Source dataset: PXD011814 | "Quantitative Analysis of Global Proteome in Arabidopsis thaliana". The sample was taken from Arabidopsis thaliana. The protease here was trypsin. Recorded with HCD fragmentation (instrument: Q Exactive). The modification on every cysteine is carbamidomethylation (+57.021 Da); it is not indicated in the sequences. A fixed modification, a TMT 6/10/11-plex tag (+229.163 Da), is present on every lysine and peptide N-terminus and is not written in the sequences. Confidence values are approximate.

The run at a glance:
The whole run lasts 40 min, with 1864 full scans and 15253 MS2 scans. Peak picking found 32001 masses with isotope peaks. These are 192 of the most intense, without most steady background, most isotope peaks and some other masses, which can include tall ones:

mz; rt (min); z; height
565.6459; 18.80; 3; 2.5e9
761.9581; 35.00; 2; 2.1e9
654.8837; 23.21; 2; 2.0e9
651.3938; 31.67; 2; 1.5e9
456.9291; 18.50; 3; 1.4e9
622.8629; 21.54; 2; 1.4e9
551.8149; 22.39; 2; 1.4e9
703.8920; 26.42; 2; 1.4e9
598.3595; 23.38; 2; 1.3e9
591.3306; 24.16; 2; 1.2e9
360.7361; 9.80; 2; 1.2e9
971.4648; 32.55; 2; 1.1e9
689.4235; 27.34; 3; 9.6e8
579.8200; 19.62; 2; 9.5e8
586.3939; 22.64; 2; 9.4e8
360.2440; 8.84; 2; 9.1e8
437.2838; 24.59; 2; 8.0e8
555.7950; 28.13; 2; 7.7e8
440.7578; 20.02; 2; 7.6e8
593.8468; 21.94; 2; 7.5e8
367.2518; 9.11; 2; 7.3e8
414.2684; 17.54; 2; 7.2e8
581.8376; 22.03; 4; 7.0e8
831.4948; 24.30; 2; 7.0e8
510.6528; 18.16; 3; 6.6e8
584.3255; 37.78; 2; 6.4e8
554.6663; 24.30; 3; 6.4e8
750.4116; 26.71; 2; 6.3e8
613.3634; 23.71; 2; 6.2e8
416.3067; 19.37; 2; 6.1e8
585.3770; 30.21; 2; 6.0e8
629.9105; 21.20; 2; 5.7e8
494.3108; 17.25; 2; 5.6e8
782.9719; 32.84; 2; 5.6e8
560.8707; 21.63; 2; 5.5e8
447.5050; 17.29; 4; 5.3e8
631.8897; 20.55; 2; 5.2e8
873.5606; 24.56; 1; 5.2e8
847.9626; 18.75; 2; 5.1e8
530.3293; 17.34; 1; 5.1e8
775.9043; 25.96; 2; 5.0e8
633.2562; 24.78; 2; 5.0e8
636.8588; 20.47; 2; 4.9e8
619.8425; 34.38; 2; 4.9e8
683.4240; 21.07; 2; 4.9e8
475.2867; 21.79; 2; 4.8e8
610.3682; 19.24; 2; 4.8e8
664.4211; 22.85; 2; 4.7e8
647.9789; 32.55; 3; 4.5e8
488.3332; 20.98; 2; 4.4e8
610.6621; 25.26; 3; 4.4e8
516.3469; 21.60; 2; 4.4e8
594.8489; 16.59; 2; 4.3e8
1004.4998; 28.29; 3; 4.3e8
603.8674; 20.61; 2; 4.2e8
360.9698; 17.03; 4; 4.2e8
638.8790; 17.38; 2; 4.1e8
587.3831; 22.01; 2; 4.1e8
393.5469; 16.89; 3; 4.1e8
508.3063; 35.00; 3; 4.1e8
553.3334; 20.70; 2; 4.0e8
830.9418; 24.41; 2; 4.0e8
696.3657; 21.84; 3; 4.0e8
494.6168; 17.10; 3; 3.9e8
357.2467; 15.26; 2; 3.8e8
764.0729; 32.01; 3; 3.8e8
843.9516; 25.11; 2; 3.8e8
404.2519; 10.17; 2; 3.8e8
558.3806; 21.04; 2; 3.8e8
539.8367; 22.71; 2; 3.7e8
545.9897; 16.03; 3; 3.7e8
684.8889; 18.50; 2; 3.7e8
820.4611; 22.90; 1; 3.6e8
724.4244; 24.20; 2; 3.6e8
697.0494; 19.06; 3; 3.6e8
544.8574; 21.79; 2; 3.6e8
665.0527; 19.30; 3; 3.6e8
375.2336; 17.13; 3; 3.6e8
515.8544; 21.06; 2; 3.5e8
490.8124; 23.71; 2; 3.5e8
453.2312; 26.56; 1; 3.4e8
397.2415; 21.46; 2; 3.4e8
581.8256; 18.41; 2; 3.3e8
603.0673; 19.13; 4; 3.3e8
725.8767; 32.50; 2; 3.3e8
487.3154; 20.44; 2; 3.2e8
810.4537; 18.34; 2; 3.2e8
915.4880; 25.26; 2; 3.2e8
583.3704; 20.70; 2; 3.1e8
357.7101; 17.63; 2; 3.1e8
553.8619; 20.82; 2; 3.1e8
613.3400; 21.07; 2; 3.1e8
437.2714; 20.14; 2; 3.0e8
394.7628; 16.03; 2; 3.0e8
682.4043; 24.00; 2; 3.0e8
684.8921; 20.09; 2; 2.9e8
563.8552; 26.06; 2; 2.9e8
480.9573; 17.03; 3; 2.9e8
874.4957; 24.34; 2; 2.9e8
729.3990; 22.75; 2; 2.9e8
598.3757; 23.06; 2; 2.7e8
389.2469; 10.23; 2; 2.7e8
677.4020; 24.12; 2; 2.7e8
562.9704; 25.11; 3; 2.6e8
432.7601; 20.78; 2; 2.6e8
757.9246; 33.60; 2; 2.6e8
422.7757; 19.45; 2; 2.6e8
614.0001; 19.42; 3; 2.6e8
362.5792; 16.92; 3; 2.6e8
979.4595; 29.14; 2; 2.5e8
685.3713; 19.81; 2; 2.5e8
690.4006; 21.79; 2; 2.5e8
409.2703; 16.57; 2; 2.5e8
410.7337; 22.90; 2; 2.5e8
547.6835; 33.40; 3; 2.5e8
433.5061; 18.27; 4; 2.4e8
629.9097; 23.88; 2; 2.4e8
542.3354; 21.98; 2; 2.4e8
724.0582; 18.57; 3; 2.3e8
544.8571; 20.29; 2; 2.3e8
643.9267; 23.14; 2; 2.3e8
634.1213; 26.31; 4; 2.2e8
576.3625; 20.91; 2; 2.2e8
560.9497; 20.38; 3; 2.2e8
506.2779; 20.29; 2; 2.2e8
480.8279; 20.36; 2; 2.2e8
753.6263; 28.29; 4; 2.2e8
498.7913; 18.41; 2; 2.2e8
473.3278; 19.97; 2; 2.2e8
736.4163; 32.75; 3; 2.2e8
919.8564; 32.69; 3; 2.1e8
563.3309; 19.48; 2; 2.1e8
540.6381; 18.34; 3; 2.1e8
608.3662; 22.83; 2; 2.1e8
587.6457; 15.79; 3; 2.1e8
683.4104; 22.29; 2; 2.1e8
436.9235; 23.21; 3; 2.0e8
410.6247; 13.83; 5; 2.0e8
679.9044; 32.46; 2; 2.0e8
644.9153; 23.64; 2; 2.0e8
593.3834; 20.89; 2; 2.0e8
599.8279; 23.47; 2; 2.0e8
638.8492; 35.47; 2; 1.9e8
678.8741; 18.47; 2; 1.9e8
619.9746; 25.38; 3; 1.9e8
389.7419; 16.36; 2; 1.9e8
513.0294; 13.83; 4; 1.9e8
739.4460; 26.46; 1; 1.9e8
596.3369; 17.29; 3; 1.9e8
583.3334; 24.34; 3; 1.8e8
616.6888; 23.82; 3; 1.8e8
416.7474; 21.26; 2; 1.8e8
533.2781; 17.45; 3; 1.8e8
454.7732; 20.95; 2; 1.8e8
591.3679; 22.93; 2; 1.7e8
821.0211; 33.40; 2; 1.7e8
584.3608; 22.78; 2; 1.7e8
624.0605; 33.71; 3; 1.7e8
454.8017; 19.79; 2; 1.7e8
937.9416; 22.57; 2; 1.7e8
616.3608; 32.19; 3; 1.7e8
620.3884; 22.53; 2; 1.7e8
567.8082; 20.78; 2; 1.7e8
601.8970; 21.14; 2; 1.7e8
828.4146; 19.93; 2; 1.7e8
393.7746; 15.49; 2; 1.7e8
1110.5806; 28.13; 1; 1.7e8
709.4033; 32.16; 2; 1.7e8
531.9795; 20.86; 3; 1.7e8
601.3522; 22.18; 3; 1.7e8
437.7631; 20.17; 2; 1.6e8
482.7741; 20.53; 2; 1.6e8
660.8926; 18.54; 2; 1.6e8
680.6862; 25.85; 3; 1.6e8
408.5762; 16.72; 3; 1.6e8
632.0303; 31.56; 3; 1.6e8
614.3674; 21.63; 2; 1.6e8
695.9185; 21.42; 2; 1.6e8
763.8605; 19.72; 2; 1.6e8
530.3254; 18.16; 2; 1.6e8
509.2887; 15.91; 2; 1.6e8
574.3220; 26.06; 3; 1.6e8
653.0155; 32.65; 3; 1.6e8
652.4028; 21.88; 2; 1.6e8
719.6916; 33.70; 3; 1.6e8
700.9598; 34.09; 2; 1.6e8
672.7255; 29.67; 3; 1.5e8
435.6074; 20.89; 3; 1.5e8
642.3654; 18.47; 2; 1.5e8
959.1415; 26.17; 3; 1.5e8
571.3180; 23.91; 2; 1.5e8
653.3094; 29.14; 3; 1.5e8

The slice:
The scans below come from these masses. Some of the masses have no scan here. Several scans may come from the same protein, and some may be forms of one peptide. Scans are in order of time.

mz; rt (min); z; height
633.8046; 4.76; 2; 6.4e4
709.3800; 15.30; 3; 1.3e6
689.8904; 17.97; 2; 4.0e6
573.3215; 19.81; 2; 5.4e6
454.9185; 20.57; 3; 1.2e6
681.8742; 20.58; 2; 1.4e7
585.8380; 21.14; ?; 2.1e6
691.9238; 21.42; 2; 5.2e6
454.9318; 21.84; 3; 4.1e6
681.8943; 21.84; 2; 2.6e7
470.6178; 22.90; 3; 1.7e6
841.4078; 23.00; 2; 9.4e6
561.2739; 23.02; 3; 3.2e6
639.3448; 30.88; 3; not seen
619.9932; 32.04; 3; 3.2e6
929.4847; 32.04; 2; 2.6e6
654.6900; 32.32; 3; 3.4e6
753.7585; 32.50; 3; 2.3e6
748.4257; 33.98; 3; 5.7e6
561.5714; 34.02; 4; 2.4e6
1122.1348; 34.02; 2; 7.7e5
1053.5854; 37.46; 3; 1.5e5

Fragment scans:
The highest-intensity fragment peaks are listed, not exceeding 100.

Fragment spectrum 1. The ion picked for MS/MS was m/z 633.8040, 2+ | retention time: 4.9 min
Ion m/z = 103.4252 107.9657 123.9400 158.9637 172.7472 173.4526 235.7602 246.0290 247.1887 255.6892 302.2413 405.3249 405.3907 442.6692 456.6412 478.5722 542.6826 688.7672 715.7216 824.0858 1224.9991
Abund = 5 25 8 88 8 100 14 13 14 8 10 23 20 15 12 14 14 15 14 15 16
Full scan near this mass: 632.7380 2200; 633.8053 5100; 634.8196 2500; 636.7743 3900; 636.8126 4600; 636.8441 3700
Proposed peptides: no peptide assigned

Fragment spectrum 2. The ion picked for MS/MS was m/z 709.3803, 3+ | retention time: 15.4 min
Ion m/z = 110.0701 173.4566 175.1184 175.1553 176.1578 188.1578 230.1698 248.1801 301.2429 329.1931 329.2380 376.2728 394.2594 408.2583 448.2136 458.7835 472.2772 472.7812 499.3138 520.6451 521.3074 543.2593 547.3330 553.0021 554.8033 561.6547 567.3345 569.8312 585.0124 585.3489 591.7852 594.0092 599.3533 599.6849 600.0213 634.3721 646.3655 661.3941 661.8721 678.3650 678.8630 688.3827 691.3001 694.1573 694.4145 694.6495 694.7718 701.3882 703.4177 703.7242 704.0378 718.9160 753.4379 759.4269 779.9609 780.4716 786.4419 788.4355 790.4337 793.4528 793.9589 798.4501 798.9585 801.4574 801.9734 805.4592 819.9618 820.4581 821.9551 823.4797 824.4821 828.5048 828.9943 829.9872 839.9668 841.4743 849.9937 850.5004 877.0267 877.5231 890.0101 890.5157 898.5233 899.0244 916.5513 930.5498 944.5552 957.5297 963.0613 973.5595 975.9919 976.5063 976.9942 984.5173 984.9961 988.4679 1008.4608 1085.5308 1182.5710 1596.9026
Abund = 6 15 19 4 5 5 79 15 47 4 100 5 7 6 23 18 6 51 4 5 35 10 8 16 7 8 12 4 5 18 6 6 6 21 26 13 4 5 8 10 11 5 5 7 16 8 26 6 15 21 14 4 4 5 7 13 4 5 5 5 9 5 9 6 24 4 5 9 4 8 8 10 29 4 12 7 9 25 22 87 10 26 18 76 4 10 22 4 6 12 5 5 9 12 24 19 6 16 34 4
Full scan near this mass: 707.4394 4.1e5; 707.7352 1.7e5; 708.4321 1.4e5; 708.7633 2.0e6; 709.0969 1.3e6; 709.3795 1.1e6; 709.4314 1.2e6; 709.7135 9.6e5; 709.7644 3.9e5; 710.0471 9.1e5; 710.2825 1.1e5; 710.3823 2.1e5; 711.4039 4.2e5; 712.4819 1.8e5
Proposed peptides:
1. NNKEPPPSIQDASDR	near certain, 99%
Source protein: Vacuolar protein sorting-associated protein 60.2 (VPS60-2, Q9FMC5)
Fragment annotation: 230.17 (whole tag), 472.78 (b4++), 521.31 (b5++), 1182.57 (y11+), 448.21 (y4+), 944.56 (b4+), 175.12 (y1+), 988.47 (y9+), 1085.53 (y10+), 839.97 (b11++), 543.26 (y10++), 661.87 (b8++), 591.79 (y11++), 408.26 (b3++), 976.51 (b14++), 691.30 (y6+), 569.83 (b6++)

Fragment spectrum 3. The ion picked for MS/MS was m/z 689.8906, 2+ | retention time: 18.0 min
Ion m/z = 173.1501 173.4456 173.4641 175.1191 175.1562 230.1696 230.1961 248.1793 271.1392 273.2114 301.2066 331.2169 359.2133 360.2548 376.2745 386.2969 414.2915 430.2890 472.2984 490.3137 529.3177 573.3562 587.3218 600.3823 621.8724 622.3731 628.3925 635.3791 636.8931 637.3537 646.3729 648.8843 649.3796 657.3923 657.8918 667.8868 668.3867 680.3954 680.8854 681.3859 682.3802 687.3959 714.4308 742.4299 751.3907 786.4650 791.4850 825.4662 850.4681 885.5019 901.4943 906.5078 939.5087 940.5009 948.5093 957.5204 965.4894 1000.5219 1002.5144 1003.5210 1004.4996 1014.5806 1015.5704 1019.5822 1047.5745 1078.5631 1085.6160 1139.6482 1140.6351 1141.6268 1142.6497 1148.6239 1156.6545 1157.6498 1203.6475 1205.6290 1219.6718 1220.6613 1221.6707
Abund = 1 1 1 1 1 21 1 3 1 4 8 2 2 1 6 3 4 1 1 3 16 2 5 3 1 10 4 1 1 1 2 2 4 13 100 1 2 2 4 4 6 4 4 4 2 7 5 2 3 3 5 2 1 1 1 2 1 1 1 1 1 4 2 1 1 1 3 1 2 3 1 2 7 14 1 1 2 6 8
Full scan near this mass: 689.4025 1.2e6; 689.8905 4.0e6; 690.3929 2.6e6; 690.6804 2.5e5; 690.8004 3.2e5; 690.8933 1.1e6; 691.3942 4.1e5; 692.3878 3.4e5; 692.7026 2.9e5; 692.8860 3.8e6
Proposed peptides:
1. AIDVNM[Oxidation]NK	near certain, 99%
Source protein: 3-phosphoshikimate 1-carboxyvinyltransferase, chloroplastic (At2g45300, P05466)
Fragment annotation: 657.89 (precursor-CH4SO++), 230.17 (whole tag), 529.32 (b3+), 301.21 (b1+), 786.47 (y5-CH4SO+), 376.27 (y1+), 901.49 (y6-CH4SO+), 1014.58 (y7-CH4SO+), 681.39 (precursor-NH3++), 628.39 (b4+), 273.21 (a1+), 742.43 (b5+), 687.40 (y4-CH4SO+), 414.29 (b2+), 680.89 (precursor-H2O++), 714.43 (a5+), 490.31 (y2+), 850.47 (y5+), 386.30 (a2+), 573.36 (y3-CH4SO+), 825.47 (b6-CH4SO+), 751.39 (y4+), 1003.52 (b7+), 939.51 (b7-CH4SO+), 637.35 (y3+), 1078.56 (y7+), 965.49 (y6+)

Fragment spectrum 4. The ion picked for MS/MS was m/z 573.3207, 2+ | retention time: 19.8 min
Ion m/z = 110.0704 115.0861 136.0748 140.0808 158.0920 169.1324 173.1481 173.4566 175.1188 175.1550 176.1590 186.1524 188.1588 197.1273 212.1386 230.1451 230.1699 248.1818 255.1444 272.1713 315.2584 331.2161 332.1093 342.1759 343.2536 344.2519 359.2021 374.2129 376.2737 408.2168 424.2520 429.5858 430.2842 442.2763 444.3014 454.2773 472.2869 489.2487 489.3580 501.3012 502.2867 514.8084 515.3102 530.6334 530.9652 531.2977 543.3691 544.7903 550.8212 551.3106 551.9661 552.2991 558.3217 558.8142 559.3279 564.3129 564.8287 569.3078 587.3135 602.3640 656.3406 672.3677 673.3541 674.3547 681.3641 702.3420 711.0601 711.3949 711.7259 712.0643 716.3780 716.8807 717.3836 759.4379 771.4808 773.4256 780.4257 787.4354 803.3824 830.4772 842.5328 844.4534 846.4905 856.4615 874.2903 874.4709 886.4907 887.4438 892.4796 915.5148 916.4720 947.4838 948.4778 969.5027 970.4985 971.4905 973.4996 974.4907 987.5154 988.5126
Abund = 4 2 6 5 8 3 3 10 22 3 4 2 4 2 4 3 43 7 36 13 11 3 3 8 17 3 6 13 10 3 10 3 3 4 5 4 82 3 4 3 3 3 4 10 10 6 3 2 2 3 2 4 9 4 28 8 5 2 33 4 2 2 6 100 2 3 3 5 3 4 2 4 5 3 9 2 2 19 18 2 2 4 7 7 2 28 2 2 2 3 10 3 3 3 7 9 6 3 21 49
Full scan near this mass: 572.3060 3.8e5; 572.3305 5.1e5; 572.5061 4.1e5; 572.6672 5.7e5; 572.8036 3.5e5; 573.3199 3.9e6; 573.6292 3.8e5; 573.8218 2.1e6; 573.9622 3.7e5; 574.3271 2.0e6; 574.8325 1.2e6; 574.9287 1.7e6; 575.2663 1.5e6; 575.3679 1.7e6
Proposed peptides:
1. LTDDISPR	near certain, 99%
Source protein: Cytochrome P450 72A15 (CYP72A15, Q9LUC5)
Fragment annotation: 674.35 (b4+), 472.29 (y4+), 230.17 (whole tag), 255.14 (y2-NH3+), 587.31 (y5+), 559.33 (b3+), 874.47 (b6+), 175.12 (y1+), 787.44 (b5+), 803.38 (y7+), 343.25 (b1+), 272.17 (y2+), 315.26 (a1+), 564.31 (precursor-H2O++), 342.18 (y3-NH3+), 158.09 (y1-NH3+), 856.46 (b6-H2O+), 359.20 (y3+), 444.30 (b2+), 454.28 (y4-H2O+), 702.34 (y6+), 332.11 (internal TDD), 569.31 (y5-H2O+), 656.34 (b4-H2O+)

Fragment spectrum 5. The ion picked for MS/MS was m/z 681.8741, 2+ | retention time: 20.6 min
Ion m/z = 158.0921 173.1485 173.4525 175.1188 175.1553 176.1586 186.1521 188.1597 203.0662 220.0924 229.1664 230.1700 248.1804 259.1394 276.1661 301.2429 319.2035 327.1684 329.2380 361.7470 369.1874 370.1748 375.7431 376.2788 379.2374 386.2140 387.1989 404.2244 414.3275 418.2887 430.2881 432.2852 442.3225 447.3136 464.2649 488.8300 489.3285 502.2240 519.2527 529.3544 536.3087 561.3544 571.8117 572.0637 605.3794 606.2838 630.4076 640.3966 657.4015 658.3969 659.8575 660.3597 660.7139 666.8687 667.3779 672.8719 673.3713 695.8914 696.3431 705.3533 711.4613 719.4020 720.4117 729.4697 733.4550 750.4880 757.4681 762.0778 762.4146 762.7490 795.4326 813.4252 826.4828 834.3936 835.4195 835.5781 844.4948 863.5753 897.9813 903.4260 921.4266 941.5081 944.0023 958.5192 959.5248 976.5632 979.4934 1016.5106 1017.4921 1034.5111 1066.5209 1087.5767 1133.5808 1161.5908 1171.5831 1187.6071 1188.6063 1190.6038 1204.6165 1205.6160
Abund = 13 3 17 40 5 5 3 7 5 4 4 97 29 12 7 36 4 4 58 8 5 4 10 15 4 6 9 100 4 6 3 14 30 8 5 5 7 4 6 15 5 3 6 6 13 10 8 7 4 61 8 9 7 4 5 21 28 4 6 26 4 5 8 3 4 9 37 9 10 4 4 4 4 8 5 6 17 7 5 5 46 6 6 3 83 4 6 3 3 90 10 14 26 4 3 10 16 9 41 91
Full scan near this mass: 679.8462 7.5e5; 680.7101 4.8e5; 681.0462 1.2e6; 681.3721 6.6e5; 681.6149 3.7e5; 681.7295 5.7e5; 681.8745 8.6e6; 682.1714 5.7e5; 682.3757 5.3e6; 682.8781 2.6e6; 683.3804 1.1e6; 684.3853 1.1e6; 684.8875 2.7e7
Proposed peptides:
1. VLSEVSDQTR	near certain, 99%
Source protein: Phosphatase IMPL1, chloroplastic (IMPL1, Q94F00)
Fragment annotation: 404.22 (y3+), 230.17 (whole tag), 1034.51 (y9+), 959.52 (b7+), 658.40 (b4+), 329.24 (b1+), 921.43 (y8+), 175.12 (y1+), 757.47 (b5+), 301.24 (a1+), 442.32 (b2+), 673.37 (precursor-H2O++ iso1), 705.35 (y6+), 672.87 (precursor-H2O++), 844.49 (b6+), 529.35 (b3+), 1087.58 (b8+), 158.09 (y1-NH3+), 259.14 (y2-NH3+), 606.28 (y5+), 387.20 (y3-NH3+), 834.39 (y7+), 276.17 (y2+), 386.21 (y3-H2O+), 941.51 (b7-H2O+), 519.25 (y4+), 203.07 (internal SD), 414.33 (a2+), 826.48 (b6-H2O+), 502.22 (y4-NH3+), 729.47 (a5+), 1017.49 (y9-NH3+)

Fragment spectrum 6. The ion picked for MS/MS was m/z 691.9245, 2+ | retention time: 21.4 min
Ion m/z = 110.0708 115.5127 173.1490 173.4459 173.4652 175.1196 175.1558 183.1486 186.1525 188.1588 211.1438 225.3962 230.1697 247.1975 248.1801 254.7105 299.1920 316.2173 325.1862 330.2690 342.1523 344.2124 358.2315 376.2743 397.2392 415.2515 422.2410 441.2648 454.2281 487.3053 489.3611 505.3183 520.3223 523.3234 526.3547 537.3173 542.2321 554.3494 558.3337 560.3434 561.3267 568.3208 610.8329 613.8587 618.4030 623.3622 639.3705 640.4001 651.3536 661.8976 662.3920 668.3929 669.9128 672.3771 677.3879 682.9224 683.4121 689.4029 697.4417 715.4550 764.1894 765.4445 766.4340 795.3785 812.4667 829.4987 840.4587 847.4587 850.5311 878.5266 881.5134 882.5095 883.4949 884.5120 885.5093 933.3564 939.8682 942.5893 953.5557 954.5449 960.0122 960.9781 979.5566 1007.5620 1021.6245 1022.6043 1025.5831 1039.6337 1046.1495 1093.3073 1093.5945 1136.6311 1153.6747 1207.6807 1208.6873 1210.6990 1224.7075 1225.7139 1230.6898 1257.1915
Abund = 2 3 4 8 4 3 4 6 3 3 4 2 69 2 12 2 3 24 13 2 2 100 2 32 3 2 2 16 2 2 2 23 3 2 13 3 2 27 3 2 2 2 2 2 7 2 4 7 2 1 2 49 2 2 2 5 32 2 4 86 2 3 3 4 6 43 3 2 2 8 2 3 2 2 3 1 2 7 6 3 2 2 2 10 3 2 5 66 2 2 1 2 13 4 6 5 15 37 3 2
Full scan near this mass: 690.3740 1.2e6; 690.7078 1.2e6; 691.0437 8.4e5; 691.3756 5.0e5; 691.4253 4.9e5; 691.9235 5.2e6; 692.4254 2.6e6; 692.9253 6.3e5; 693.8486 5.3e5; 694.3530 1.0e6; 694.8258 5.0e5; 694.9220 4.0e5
Proposed peptides:
1. NPINPIEK	near certain, 99%
Source protein: Spermine synthase (SPMS, Q94BN2)
Fragment annotation: 344.21 (b1+), 715.46 (y4+), 230.17 (whole tag), 1039.63 (y7+), 668.39 (b4+), 829.50 (y5+), 376.27 (y1+), 683.41 (precursor-NH3++), 554.35 (b3+), 316.22 (a1+), 505.32 (y2+), 441.26 (b2+), 325.19 (internal PIN), 526.35 (a3+), 1007.56 (b7+), 878.53 (b6+), 942.59 (y6+), 640.40 (a4+), 618.40 (y3+), 812.47 (y5-NH3+), 183.15 (internal PI-CO), 682.92 (precursor-H2O++), 697.44 (y4-H2O+), 211.14 (internal PI), 765.44 (b5+), 1021.62 (y7-H2O+), 520.32 (y7++), 537.32 (b3-NH3+), 422.24 (internal PINP), 454.23 (internal NPIE), 850.53 (a6+), 1022.60 (y7-NH3+), 415.25 (y5++), 487.31 (y2-H2O+), 358.23 (y4++)

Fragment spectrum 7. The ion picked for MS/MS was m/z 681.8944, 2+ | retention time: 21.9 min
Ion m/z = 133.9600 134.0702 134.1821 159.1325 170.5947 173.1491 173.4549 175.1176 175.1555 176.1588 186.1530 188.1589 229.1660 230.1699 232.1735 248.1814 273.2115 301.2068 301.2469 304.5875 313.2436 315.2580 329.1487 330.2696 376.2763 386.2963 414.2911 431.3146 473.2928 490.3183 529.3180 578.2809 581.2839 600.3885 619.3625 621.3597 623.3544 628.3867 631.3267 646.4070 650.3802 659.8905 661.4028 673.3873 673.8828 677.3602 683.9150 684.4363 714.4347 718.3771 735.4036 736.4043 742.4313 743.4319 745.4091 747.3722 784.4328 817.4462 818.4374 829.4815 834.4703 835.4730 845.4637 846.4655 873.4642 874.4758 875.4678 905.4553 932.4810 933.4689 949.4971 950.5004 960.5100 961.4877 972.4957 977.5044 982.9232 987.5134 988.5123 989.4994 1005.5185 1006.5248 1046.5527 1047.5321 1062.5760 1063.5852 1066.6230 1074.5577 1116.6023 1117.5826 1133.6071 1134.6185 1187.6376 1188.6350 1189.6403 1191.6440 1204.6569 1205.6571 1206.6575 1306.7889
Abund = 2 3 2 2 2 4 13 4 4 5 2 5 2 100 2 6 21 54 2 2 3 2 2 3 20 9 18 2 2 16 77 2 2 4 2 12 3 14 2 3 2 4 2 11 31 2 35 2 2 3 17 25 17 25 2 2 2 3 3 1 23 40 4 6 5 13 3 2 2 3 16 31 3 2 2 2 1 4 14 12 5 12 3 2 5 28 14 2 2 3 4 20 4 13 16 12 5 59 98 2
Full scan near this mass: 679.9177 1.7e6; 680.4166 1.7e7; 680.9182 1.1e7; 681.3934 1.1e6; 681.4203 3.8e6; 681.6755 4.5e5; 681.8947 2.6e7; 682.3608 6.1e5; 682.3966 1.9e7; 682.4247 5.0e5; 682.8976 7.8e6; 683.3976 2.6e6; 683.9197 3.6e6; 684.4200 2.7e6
Relative to scan 3, this peptide measures about 15.99 Da lighter. Shared peaks include that scan's b1+, b2+, b3+, b4+, b5+, y1+ and y2+. Moved by the same mass: that scan's b7+ to 987.51, y3+ to 621.36, y4+ to 735.40, y5+ to 834.47, y6+ to 949.50.
Proposed peptides:
1. AIDVNMNK	near certain, 99%
Source protein: 3-phosphoshikimate 1-carboxyvinyltransferase, chloroplastic (At2g45300, P05466)
Fragment annotation: 230.17 (whole tag), 529.32 (b3+), 301.21 (b1+), 834.47 (y5+), 273.21 (a1+), 376.28 (y1+), 414.29 (b2+), 742.43 (b5+), 735.40 (y4+), 490.32 (y2+), 949.50 (y6+), 628.39 (b4+), 621.36 (y3+), 673.39 (precursor-NH3++), 386.30 (a2+), 873.46 (b6+), 1062.58 (y7+), 987.51 (b7+), 600.39 (a4+), 718.38 (y4-NH3+), 817.45 (y5-NH3+), 473.29 (y2-NH3+), 714.43 (a5+)

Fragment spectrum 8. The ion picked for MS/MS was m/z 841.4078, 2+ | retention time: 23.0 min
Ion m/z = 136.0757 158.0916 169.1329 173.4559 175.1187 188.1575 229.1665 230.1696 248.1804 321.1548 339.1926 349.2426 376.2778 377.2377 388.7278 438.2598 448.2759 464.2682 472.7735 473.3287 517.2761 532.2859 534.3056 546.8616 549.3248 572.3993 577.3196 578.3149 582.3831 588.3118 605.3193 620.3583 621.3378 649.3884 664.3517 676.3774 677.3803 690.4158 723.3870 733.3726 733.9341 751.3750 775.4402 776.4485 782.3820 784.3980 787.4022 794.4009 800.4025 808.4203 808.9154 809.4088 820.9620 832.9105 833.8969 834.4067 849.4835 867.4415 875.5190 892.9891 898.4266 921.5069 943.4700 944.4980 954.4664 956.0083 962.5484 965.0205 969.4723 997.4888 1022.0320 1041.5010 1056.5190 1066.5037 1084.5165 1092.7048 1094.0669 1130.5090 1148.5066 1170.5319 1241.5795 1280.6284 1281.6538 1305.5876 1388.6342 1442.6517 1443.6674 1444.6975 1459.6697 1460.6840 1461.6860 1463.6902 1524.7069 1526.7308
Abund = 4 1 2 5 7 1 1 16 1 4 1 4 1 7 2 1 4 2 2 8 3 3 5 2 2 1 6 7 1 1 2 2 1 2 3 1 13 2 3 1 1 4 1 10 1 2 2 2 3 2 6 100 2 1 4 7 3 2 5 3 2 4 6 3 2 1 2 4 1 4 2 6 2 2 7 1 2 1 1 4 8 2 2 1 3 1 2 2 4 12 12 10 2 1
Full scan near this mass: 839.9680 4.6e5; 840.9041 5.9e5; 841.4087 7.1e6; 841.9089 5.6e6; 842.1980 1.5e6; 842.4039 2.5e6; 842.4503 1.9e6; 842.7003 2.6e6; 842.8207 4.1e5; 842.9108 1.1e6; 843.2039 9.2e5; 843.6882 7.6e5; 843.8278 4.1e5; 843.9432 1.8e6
Proposed peptides:
1. FAESSM[Oxidation]YSPVYR	near certain, 99%
Source protein: NADP-dependent malic enzyme 2 (NADP-ME2, Q9LYG3)
Fragment annotation: 809.41 (precursor-CH4SO++), 230.17 (whole tag), 1241.58 (y11-CH4SO+), 175.12 (y1+), 377.24 (b1+), 1084.52 (b8-CH4SO+), 1041.50 (y9-CH4SO+), 577.32 (b3+), 534.31 (y4+), 448.28 (b2+), 321.15 (y2-NH3+), 997.49 (b7-CH4SO+), 349.24 (a1+), 136.08 (imm Y), 751.38 (b5+), 664.35 (b4+), 517.28 (y4-NH3+), 723.39 (a5+), 898.43 (b6+), 784.40 (y6+), 867.44 (y7-CH4SO+), 954.47 (y8-CH4SO+), 549.32 (a3+), 733.37 (b5-H2O+), 1148.51 (b8+), 1305.59 (y11+), 621.34 (y5+), 158.09 (y1-NH3+), 1130.51 (b8-H2O+), 832.91 (precursor-NH3++)

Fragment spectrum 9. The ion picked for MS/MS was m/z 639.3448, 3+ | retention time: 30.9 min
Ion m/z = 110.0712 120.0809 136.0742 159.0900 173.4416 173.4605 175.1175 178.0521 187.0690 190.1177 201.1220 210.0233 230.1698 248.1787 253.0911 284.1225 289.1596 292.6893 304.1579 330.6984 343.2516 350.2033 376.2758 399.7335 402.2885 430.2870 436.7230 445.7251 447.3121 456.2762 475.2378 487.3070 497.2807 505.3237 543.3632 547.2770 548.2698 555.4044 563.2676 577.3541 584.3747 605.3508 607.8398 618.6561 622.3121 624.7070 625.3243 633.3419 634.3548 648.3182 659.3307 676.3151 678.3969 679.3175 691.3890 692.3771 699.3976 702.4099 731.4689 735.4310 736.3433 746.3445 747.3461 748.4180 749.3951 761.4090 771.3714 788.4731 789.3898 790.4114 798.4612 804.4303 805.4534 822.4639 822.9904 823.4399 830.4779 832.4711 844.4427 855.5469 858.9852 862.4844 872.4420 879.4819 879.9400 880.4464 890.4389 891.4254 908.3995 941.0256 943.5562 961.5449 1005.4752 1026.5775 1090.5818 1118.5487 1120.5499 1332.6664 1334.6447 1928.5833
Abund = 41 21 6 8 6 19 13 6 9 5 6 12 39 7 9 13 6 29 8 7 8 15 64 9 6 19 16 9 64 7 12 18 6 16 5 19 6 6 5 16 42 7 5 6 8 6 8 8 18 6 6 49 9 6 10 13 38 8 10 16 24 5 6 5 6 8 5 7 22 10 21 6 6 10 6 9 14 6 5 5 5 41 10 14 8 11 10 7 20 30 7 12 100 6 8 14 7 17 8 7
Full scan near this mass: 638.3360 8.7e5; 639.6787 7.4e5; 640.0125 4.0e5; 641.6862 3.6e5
Proposed peptides:
1. GMEELTDIVDHAK	near certain, 99%
Source protein: NADH dehydrogenase [ubiquinone] 1 alpha subcomplex subunit 6 (At3g12260, Q9LHI0)
Fragment annotation: 1005.48 (b7+), 447.31 (y2+), 376.28 (y1+), 676.32 (b4+), 584.37 (y3+), 110.07 (imm H), 230.17 (whole tag), 699.40 (y4+), 292.69 (y3++), 789.39 (b5+), 798.46 (y5+), 547.28 (b3+), 430.29 (y2-NH3+), 1332.67 (b10+), 350.20 (y4++), 1118.55 (b8+), 872.44 (b6-H2O+), 890.44 (b6+), 399.73 (y5++), 253.09 (internal DH), 761.41 (a5+), 633.34 (precursor-H2O+++), 456.28 (y6++), 1026.58 (y7+), 648.32 (a4+)

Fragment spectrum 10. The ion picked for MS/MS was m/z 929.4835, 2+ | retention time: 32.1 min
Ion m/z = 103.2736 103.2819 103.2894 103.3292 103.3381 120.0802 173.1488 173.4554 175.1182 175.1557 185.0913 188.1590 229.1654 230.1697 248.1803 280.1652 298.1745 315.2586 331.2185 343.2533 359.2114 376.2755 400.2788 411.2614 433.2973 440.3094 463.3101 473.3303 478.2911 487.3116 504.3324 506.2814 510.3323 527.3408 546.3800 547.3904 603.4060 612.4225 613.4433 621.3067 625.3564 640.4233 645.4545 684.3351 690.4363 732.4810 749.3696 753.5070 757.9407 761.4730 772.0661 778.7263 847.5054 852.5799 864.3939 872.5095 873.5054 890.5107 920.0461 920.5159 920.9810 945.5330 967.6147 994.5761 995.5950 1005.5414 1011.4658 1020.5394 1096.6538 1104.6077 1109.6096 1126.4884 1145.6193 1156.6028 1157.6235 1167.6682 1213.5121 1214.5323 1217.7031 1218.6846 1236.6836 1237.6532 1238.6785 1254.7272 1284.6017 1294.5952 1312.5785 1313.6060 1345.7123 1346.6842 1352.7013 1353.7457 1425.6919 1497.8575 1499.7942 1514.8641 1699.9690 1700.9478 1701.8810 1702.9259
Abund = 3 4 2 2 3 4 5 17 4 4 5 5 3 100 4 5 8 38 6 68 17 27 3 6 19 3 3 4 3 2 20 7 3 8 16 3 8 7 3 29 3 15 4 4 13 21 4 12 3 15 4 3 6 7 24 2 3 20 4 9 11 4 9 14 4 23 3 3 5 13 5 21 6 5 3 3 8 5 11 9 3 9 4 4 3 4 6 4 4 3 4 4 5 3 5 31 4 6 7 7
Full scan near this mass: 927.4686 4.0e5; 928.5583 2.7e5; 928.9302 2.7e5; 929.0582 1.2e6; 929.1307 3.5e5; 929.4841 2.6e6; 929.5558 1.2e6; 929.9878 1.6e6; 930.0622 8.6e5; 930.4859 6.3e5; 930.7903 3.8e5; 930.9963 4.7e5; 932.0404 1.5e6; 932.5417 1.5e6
Proposed peptides:
1. EFDQDFDSVLGK	near certain, 99%
Source protein: Low-temperature-induced 78 kDa protein (RD29A, Q06738)
Fragment annotation: 230.17 (whole tag), 621.31 (b3+), 376.28 (y1+), 864.39 (b5+), 1126.49 (b7+), 732.48 (y5+), 433.30 (y2+), 359.21 (b1+), 546.38 (y3+), 994.58 (y7+), 920.98 (precursor-NH3++), 1237.65 (y9+), 1213.51 (b8+), 506.28 (b2+), 1312.58 (b9+), 331.22 (a1+), 847.51 (y6+), 1425.69 (b10+), 1109.61 (y8+), 1294.60 (b9-H2O+), 749.37 (b4+), 645.45 (y4+), 1352.70 (y10+), 120.08 (imm F), 1011.47 (b6+), 1284.60 (a9+), 478.29 (a2+)

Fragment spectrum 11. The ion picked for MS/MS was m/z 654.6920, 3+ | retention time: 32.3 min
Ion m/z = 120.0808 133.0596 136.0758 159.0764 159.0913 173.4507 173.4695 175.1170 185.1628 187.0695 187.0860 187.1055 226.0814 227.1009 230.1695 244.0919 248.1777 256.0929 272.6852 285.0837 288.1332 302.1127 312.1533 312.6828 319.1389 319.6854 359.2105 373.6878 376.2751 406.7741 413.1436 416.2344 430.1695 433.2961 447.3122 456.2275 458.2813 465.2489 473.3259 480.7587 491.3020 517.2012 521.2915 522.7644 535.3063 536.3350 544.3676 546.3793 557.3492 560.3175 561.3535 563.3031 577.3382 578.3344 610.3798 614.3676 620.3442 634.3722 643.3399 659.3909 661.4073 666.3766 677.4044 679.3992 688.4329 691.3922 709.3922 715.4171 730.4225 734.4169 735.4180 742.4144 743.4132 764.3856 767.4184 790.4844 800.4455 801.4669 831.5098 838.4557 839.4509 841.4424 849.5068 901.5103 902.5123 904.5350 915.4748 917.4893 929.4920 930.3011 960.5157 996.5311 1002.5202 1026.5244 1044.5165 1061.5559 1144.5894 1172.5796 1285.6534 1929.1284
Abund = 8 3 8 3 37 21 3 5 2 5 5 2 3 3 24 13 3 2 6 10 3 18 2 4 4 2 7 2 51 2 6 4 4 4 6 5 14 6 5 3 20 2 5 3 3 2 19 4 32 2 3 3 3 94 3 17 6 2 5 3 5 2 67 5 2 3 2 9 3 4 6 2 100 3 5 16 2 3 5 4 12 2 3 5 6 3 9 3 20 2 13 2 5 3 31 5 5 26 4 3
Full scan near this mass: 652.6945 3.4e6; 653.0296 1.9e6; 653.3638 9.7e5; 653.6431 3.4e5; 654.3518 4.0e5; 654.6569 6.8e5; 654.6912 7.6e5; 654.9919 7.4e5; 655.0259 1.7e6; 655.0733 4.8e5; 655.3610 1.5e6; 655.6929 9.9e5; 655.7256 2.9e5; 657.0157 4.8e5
Proposed peptides:
1. EVVGEWDQLVSDK	near certain, 99%
Source protein: Cytochrome P450 72A15 (CYP72A15, Q9LUC5)
Fragment annotation: 743.41 (b5+), 578.33 (y3+), 677.40 (y4+), 376.28 (y1+), 159.09 (imm W), 557.35 (b3+), 1044.52 (b7+), 1172.58 (b8+), 230.17 (whole tag), 929.49 (b6+), 491.30 (y2+), 302.11 (internal WD), 614.37 (b4+), 790.48 (y5+), 458.28 (b2+), 244.09 (internal DQ), 715.42 (a5+), 359.21 (b1+), 902.51 (y6-NH3+ iso1), 901.51 (y6-NH3+), 1144.59 (a8+), 187.07 (internal GE), 430.17 (internal WDQ), 1285.65 (b9+), 659.39 (y4-H2O+), 159.08 (internal GE-CO), 187.11 (internal VS), 560.32 (y3-H2O+)
Probable second peptide in the scan: ADFGGSSDGTAFNFLAR/3 at m/z 654.66, with 175.12 (y1+), 416.23 (b2+), 563.30 (b3+), 767.42 (y6+), 838.46 (y7+), 996.53 (y9+)

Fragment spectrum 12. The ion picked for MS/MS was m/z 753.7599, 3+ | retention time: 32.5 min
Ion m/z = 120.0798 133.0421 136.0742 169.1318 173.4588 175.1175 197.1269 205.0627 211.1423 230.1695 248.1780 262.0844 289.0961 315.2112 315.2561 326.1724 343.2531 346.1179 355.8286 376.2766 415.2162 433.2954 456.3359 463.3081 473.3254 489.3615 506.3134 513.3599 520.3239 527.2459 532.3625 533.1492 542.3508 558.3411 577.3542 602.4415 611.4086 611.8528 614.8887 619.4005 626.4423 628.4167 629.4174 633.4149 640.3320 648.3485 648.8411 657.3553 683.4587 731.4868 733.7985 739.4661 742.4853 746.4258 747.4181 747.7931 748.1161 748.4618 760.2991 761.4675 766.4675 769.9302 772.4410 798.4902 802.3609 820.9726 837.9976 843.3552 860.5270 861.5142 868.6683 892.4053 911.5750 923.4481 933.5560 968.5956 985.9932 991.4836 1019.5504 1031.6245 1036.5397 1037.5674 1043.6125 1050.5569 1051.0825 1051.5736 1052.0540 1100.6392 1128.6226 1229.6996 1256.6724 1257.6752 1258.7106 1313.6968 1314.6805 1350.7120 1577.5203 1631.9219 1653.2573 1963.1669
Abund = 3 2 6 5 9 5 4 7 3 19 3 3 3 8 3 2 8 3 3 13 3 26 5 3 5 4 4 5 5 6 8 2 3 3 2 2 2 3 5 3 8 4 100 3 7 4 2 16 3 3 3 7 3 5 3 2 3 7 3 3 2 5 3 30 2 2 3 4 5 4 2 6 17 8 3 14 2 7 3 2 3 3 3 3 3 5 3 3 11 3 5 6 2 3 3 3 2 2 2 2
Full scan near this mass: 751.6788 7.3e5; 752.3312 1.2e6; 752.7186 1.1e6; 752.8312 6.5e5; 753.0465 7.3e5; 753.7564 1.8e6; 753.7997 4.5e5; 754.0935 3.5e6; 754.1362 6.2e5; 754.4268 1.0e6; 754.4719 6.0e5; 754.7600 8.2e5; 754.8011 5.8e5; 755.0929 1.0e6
Proposed peptides:
1. ILGLGDLGCQGM[Oxidation]GIPVGK	near certain, 99%
Source protein: NADP-dependent malic enzyme 2 (NADP-ME2, Q9LYG3) (or a close relative)
Fragment annotation: 629.42 (y4+), 798.49 (b6+), 433.30 (y2+), 230.17 (whole tag), 911.58 (b7+), 968.60 (b8+), 376.28 (y1+), 1128.62 (b9+), 532.36 (y3+), 626.44 (b4+), 315.21 (y4++), 343.25 (b1+), 205.06 (internal GM[Oxidation]), 1257.68 (b10+ iso1), 513.36 (b3+), 456.34 (b2+), 1256.67 (b10+), 169.13 (internal PV-CO), 197.13 (internal PV), 1313.70 (b11+), 262.08 (internal GM[Oxidation]G), 211.14 (internal IP), 683.46 (b5+), 289.10 (internal CQ), 315.26 (a1+), 346.12 (internal GCQ), 611.41 (y4-H2O+), 133.04 (imm C(cam))

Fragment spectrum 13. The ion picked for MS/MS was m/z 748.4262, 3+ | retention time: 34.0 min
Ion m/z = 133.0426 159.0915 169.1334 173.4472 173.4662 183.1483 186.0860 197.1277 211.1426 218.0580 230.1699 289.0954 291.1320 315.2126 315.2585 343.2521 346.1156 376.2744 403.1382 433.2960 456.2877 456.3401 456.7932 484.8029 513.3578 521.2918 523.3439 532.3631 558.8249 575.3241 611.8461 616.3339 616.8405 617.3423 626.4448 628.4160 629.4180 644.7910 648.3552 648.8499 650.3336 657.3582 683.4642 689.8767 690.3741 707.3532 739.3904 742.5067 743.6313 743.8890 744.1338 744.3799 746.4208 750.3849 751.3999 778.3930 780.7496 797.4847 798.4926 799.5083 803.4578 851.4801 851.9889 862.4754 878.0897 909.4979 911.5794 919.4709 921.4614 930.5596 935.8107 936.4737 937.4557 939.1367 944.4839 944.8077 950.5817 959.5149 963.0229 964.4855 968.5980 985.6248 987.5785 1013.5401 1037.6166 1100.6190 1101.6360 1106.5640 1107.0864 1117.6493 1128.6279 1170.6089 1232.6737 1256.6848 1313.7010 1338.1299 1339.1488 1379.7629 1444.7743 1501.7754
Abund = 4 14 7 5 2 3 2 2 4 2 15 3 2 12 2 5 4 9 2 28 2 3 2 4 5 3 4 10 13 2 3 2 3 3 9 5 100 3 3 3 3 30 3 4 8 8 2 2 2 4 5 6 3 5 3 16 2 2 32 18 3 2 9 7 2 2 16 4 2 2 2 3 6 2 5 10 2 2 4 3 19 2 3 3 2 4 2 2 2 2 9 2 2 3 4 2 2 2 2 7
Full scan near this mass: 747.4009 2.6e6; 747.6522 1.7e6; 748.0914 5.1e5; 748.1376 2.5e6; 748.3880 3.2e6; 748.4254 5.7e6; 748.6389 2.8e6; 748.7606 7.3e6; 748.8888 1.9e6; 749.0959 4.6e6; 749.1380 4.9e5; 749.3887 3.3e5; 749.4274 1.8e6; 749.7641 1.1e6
Against scan 12, the neutral mass is about 16.00 Da lighter. Shared peaks include that scan's b9+, b10+, b11+, y1+, y2+, y3+, y4+ and y4++.
Proposed peptides:
1. ILGLGDLGCQGMGIPVGK	near certain, 99%
Source protein: NADP-dependent malic enzyme 2 (NADP-ME2, Q9LYG3) (or a close relative)
Fragment annotation: 629.42 (y4+), 798.49 (b6+), 433.30 (y2+), 968.60 (b8+), 799.51 (y6+), 911.58 (b7+), 230.17 (whole tag), 315.21 (y4++), 532.36 (y3+), 626.44 (b4+), 376.27 (y1+), 1128.63 (b9+), 1501.78 (b13+), 169.13 (internal PV-CO), 343.25 (b1+), 513.36 (b3+), 346.12 (internal GCQ), 133.04 (imm C(cam)), 1313.70 (b11+), 211.14 (internal IP), 289.10 (internal CQ), 183.15 (internal IP-CO), 456.34 (b2+), 683.46 (b5+), 987.58 (y8+), 1256.68 (b10+), 186.09 (internal QG), 403.14 (internal GCQG), 197.13 (internal PV), 742.51 (y5+), 950.58 (b8-H2O+), 218.06 (internal GC), 930.56 (y7+), 1444.77 (b12+), 315.26 (a1+)

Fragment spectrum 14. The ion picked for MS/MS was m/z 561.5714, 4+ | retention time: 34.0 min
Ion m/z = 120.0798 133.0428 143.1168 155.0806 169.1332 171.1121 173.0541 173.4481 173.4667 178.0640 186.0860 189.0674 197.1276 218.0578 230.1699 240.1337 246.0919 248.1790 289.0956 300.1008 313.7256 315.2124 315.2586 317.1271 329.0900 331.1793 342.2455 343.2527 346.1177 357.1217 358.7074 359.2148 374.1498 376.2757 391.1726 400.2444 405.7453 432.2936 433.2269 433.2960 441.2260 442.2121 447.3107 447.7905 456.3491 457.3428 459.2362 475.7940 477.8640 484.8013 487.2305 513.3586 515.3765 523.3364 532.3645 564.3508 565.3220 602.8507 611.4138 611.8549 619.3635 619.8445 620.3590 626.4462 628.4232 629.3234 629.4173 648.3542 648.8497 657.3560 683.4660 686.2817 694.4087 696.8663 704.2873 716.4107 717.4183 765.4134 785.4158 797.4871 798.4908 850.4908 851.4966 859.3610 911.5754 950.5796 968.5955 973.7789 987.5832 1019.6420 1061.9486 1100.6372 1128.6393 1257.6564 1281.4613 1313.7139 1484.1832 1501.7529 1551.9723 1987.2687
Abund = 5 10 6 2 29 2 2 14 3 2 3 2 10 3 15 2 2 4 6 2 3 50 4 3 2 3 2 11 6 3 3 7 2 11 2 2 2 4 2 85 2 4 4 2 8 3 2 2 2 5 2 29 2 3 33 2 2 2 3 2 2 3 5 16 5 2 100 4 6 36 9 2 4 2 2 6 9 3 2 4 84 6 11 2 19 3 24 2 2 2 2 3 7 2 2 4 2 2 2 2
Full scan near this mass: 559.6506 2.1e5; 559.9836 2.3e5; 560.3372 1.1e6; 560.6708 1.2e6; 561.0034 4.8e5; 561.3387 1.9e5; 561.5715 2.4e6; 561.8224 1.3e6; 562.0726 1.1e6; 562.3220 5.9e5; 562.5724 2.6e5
The same neutral mass as scan 13, in a different charge state and at about the same time. Recurring here: that scan's b8+, b11+, y1+, y2+, y3+, y4+, y4++ and y8+.
Proposed peptides:
1. ILGLGDLGCQGMGIPVGK	near certain, 99%
Source protein: NADP-dependent malic enzyme 2 (NADP-ME2, Q9LYG3) (or a close relative)
Fragment annotation: 629.42 (y4+), 433.30 (y2+), 798.49 (b6+), 315.21 (y4++), 532.36 (y3+), 513.36 (b3+), 169.13 (internal PV-CO), 968.60 (b8+), 911.58 (b7+), 626.45 (b4+), 230.17 (whole tag), 376.28 (y1+), 343.25 (b1+), 197.13 (internal PV), 133.04 (imm C(cam)), 683.47 (b5+), 143.12 (internal LG-CO), 346.12 (internal GCQ), 289.10 (internal CQ), 1313.71 (b11+), 315.26 (a1+), 218.06 (internal GC), 186.09 (internal QG), 950.58 (b8-H2O+), 317.13 (internal QGM), 374.15 (internal QGMG), 173.05 (internal GD), 189.07 (internal GM), 246.09 (internal GMG), 987.58 (y8+), 171.11 (internal LG)

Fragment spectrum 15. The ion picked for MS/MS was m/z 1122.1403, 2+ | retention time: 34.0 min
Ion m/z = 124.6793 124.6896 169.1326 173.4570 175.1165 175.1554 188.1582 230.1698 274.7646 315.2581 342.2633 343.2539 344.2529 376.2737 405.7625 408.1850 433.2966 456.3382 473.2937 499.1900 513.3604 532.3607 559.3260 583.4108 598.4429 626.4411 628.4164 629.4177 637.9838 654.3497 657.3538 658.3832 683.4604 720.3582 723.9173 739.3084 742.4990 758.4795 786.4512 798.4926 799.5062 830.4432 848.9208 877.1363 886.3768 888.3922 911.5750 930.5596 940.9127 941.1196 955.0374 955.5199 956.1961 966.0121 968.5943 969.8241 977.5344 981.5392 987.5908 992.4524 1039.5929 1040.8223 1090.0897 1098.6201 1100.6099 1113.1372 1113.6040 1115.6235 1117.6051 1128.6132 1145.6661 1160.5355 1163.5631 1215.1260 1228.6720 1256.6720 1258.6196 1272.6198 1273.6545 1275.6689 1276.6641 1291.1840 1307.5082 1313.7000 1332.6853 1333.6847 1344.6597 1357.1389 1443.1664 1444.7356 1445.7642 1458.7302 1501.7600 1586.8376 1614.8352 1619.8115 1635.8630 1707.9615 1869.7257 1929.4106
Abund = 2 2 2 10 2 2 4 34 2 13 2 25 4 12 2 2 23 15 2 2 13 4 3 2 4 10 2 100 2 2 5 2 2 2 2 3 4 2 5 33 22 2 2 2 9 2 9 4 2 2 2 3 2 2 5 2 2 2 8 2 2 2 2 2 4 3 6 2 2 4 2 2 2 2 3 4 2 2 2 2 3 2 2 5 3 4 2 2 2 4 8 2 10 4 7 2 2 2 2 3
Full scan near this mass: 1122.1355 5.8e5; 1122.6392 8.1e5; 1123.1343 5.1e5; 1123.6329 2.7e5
Same neutral mass as scan 13, at another charge and at about the same time. The peaks in common include that scan's y1+, y2+, y3+, y4+, y5+, y6+, y7+ and y8+.
Proposed peptides:
1. ILGLGDLGCQGMGIPVGK	near certain, 99%
Source protein: NADP-dependent malic enzyme 2 (NADP-ME2, Q9LYG3) (or a close relative)
Fragment annotation: 629.42 (y4+), 230.17 (whole tag), 798.49 (b6+), 343.25 (b1+), 433.30 (y2+), 799.51 (y6+), 456.34 (b2+), 513.36 (b3+), 315.26 (a1+), 376.27 (y1+), 1501.76 (b13+), 626.44 (b4+), 911.58 (b7+), 1445.76 (y12+), 987.59 (y8+), 1614.84 (b14+), 1113.60 (precursor-NH3++), 1313.70 (b11+), 968.59 (b8+), 742.50 (y5+), 532.36 (y3+), 1128.61 (b9+), 1256.67 (b10+), 598.44 (a4+), 1444.74 (b12+), 930.56 (y7+), 1113.14 (precursor-H2O++), 1276.66 (y10+ iso1), 1332.69 (y11+), 683.46 (b5+), 1258.62 (y10-NH3+), 1098.62 (y9-NH3+), 1115.62 (y9+), 1275.67 (y10+)

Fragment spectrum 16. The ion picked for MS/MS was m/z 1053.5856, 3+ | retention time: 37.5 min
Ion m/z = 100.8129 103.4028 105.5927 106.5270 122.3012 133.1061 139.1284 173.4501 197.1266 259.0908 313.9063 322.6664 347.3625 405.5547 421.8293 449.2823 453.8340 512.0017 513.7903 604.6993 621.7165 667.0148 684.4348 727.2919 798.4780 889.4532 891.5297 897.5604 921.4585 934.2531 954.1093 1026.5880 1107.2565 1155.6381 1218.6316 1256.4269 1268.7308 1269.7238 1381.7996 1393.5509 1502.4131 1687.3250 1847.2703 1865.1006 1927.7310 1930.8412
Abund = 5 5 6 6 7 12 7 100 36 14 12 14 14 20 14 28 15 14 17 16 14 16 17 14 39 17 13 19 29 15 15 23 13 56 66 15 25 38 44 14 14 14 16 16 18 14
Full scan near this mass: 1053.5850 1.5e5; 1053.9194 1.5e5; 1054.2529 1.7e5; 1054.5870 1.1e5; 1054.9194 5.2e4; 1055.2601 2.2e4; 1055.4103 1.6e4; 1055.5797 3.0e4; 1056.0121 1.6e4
Proposed peptides:
1. LLIDNVEELLPVVYTPTVGEACQK	very likely, 90%
Source protein: NADP-dependent malic enzyme 2 (NADP-ME2, Q9LYG3) (or a close relative)
Fragment annotation: 1218.63 (y9+), 1155.64 (b8+), 1381.80 (b10+), 798.48 (b5+), 1269.72 (b9+ iso1), 921.46 (y6+), 1268.73 (b9+), 1026.59 (b7+), 897.56 (b6+), 684.43 (b4+), 889.45 (y14++)

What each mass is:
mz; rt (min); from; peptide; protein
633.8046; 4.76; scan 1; unknown; -
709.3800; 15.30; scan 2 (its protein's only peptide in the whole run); NNKEPPPSIQDASDR; VPS60-2 (rests on one peptide)
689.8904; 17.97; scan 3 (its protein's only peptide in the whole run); AIDVNM[Oxidation]NK; At2g45300 (rests on one peptide)
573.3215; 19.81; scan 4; LTDDISPR; CYP72A15
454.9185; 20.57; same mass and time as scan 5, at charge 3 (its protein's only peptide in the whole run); VLSEVSDQTR; IMPL1 (rests on one peptide)
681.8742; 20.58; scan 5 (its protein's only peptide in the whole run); VLSEVSDQTR; IMPL1 (rests on one peptide)
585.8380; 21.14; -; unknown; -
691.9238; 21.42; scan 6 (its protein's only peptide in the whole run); NPINPIEK; SPMS (rests on one peptide)
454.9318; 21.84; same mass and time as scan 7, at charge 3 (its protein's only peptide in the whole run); AIDVNMNK; At2g45300 (rests on one peptide)
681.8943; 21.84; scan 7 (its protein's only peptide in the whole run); AIDVNMNK; At2g45300 (rests on one peptide)
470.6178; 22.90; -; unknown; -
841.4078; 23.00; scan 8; FAESSM[Oxidation]YSPVYR; NADP-ME2
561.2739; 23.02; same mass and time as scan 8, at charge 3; FAESSM[Oxidation]YSPVYR; NADP-ME2
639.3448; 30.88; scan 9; GMEELTDIVDHAK; At3g12260
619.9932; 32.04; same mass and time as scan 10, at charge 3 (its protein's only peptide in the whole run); EFDQDFDSVLGK; RD29A (rests on one peptide)
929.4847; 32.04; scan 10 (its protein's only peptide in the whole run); EFDQDFDSVLGK; RD29A (rests on one peptide)
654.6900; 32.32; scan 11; EVVGEWDQLVSDK; CYP72A15
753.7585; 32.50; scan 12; ILGLGDLGCQGM[Oxidation]GIPVGK; NADP-ME2 (or a close relative)
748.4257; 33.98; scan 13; ILGLGDLGCQGMGIPVGK; NADP-ME2 (or a close relative)
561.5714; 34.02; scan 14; ILGLGDLGCQGMGIPVGK; NADP-ME2 (or a close relative)
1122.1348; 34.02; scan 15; ILGLGDLGCQGMGIPVGK; NADP-ME2 (or a close relative)
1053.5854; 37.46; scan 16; LLIDNVEELLPVVYTPTVGEACQK; NADP-ME2 (or a close relative)

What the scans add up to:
- Scans 4 and 11: 2 peptides of Cytochrome P450 72A15 (CYP72A15, Q9LUC5). These scans cover residues 73-80 and 177-189 of its 512 residues.
- Scans 8, 12, 13, 14, 15 and 16: 3 peptides of NADP-dependent malic enzyme 2 (NADP-ME2, Q9LYG3). These scans cover residues 123-146, 190-207 and 574-585 of its 588 residues. 2 of the peptides could also come from a close relative.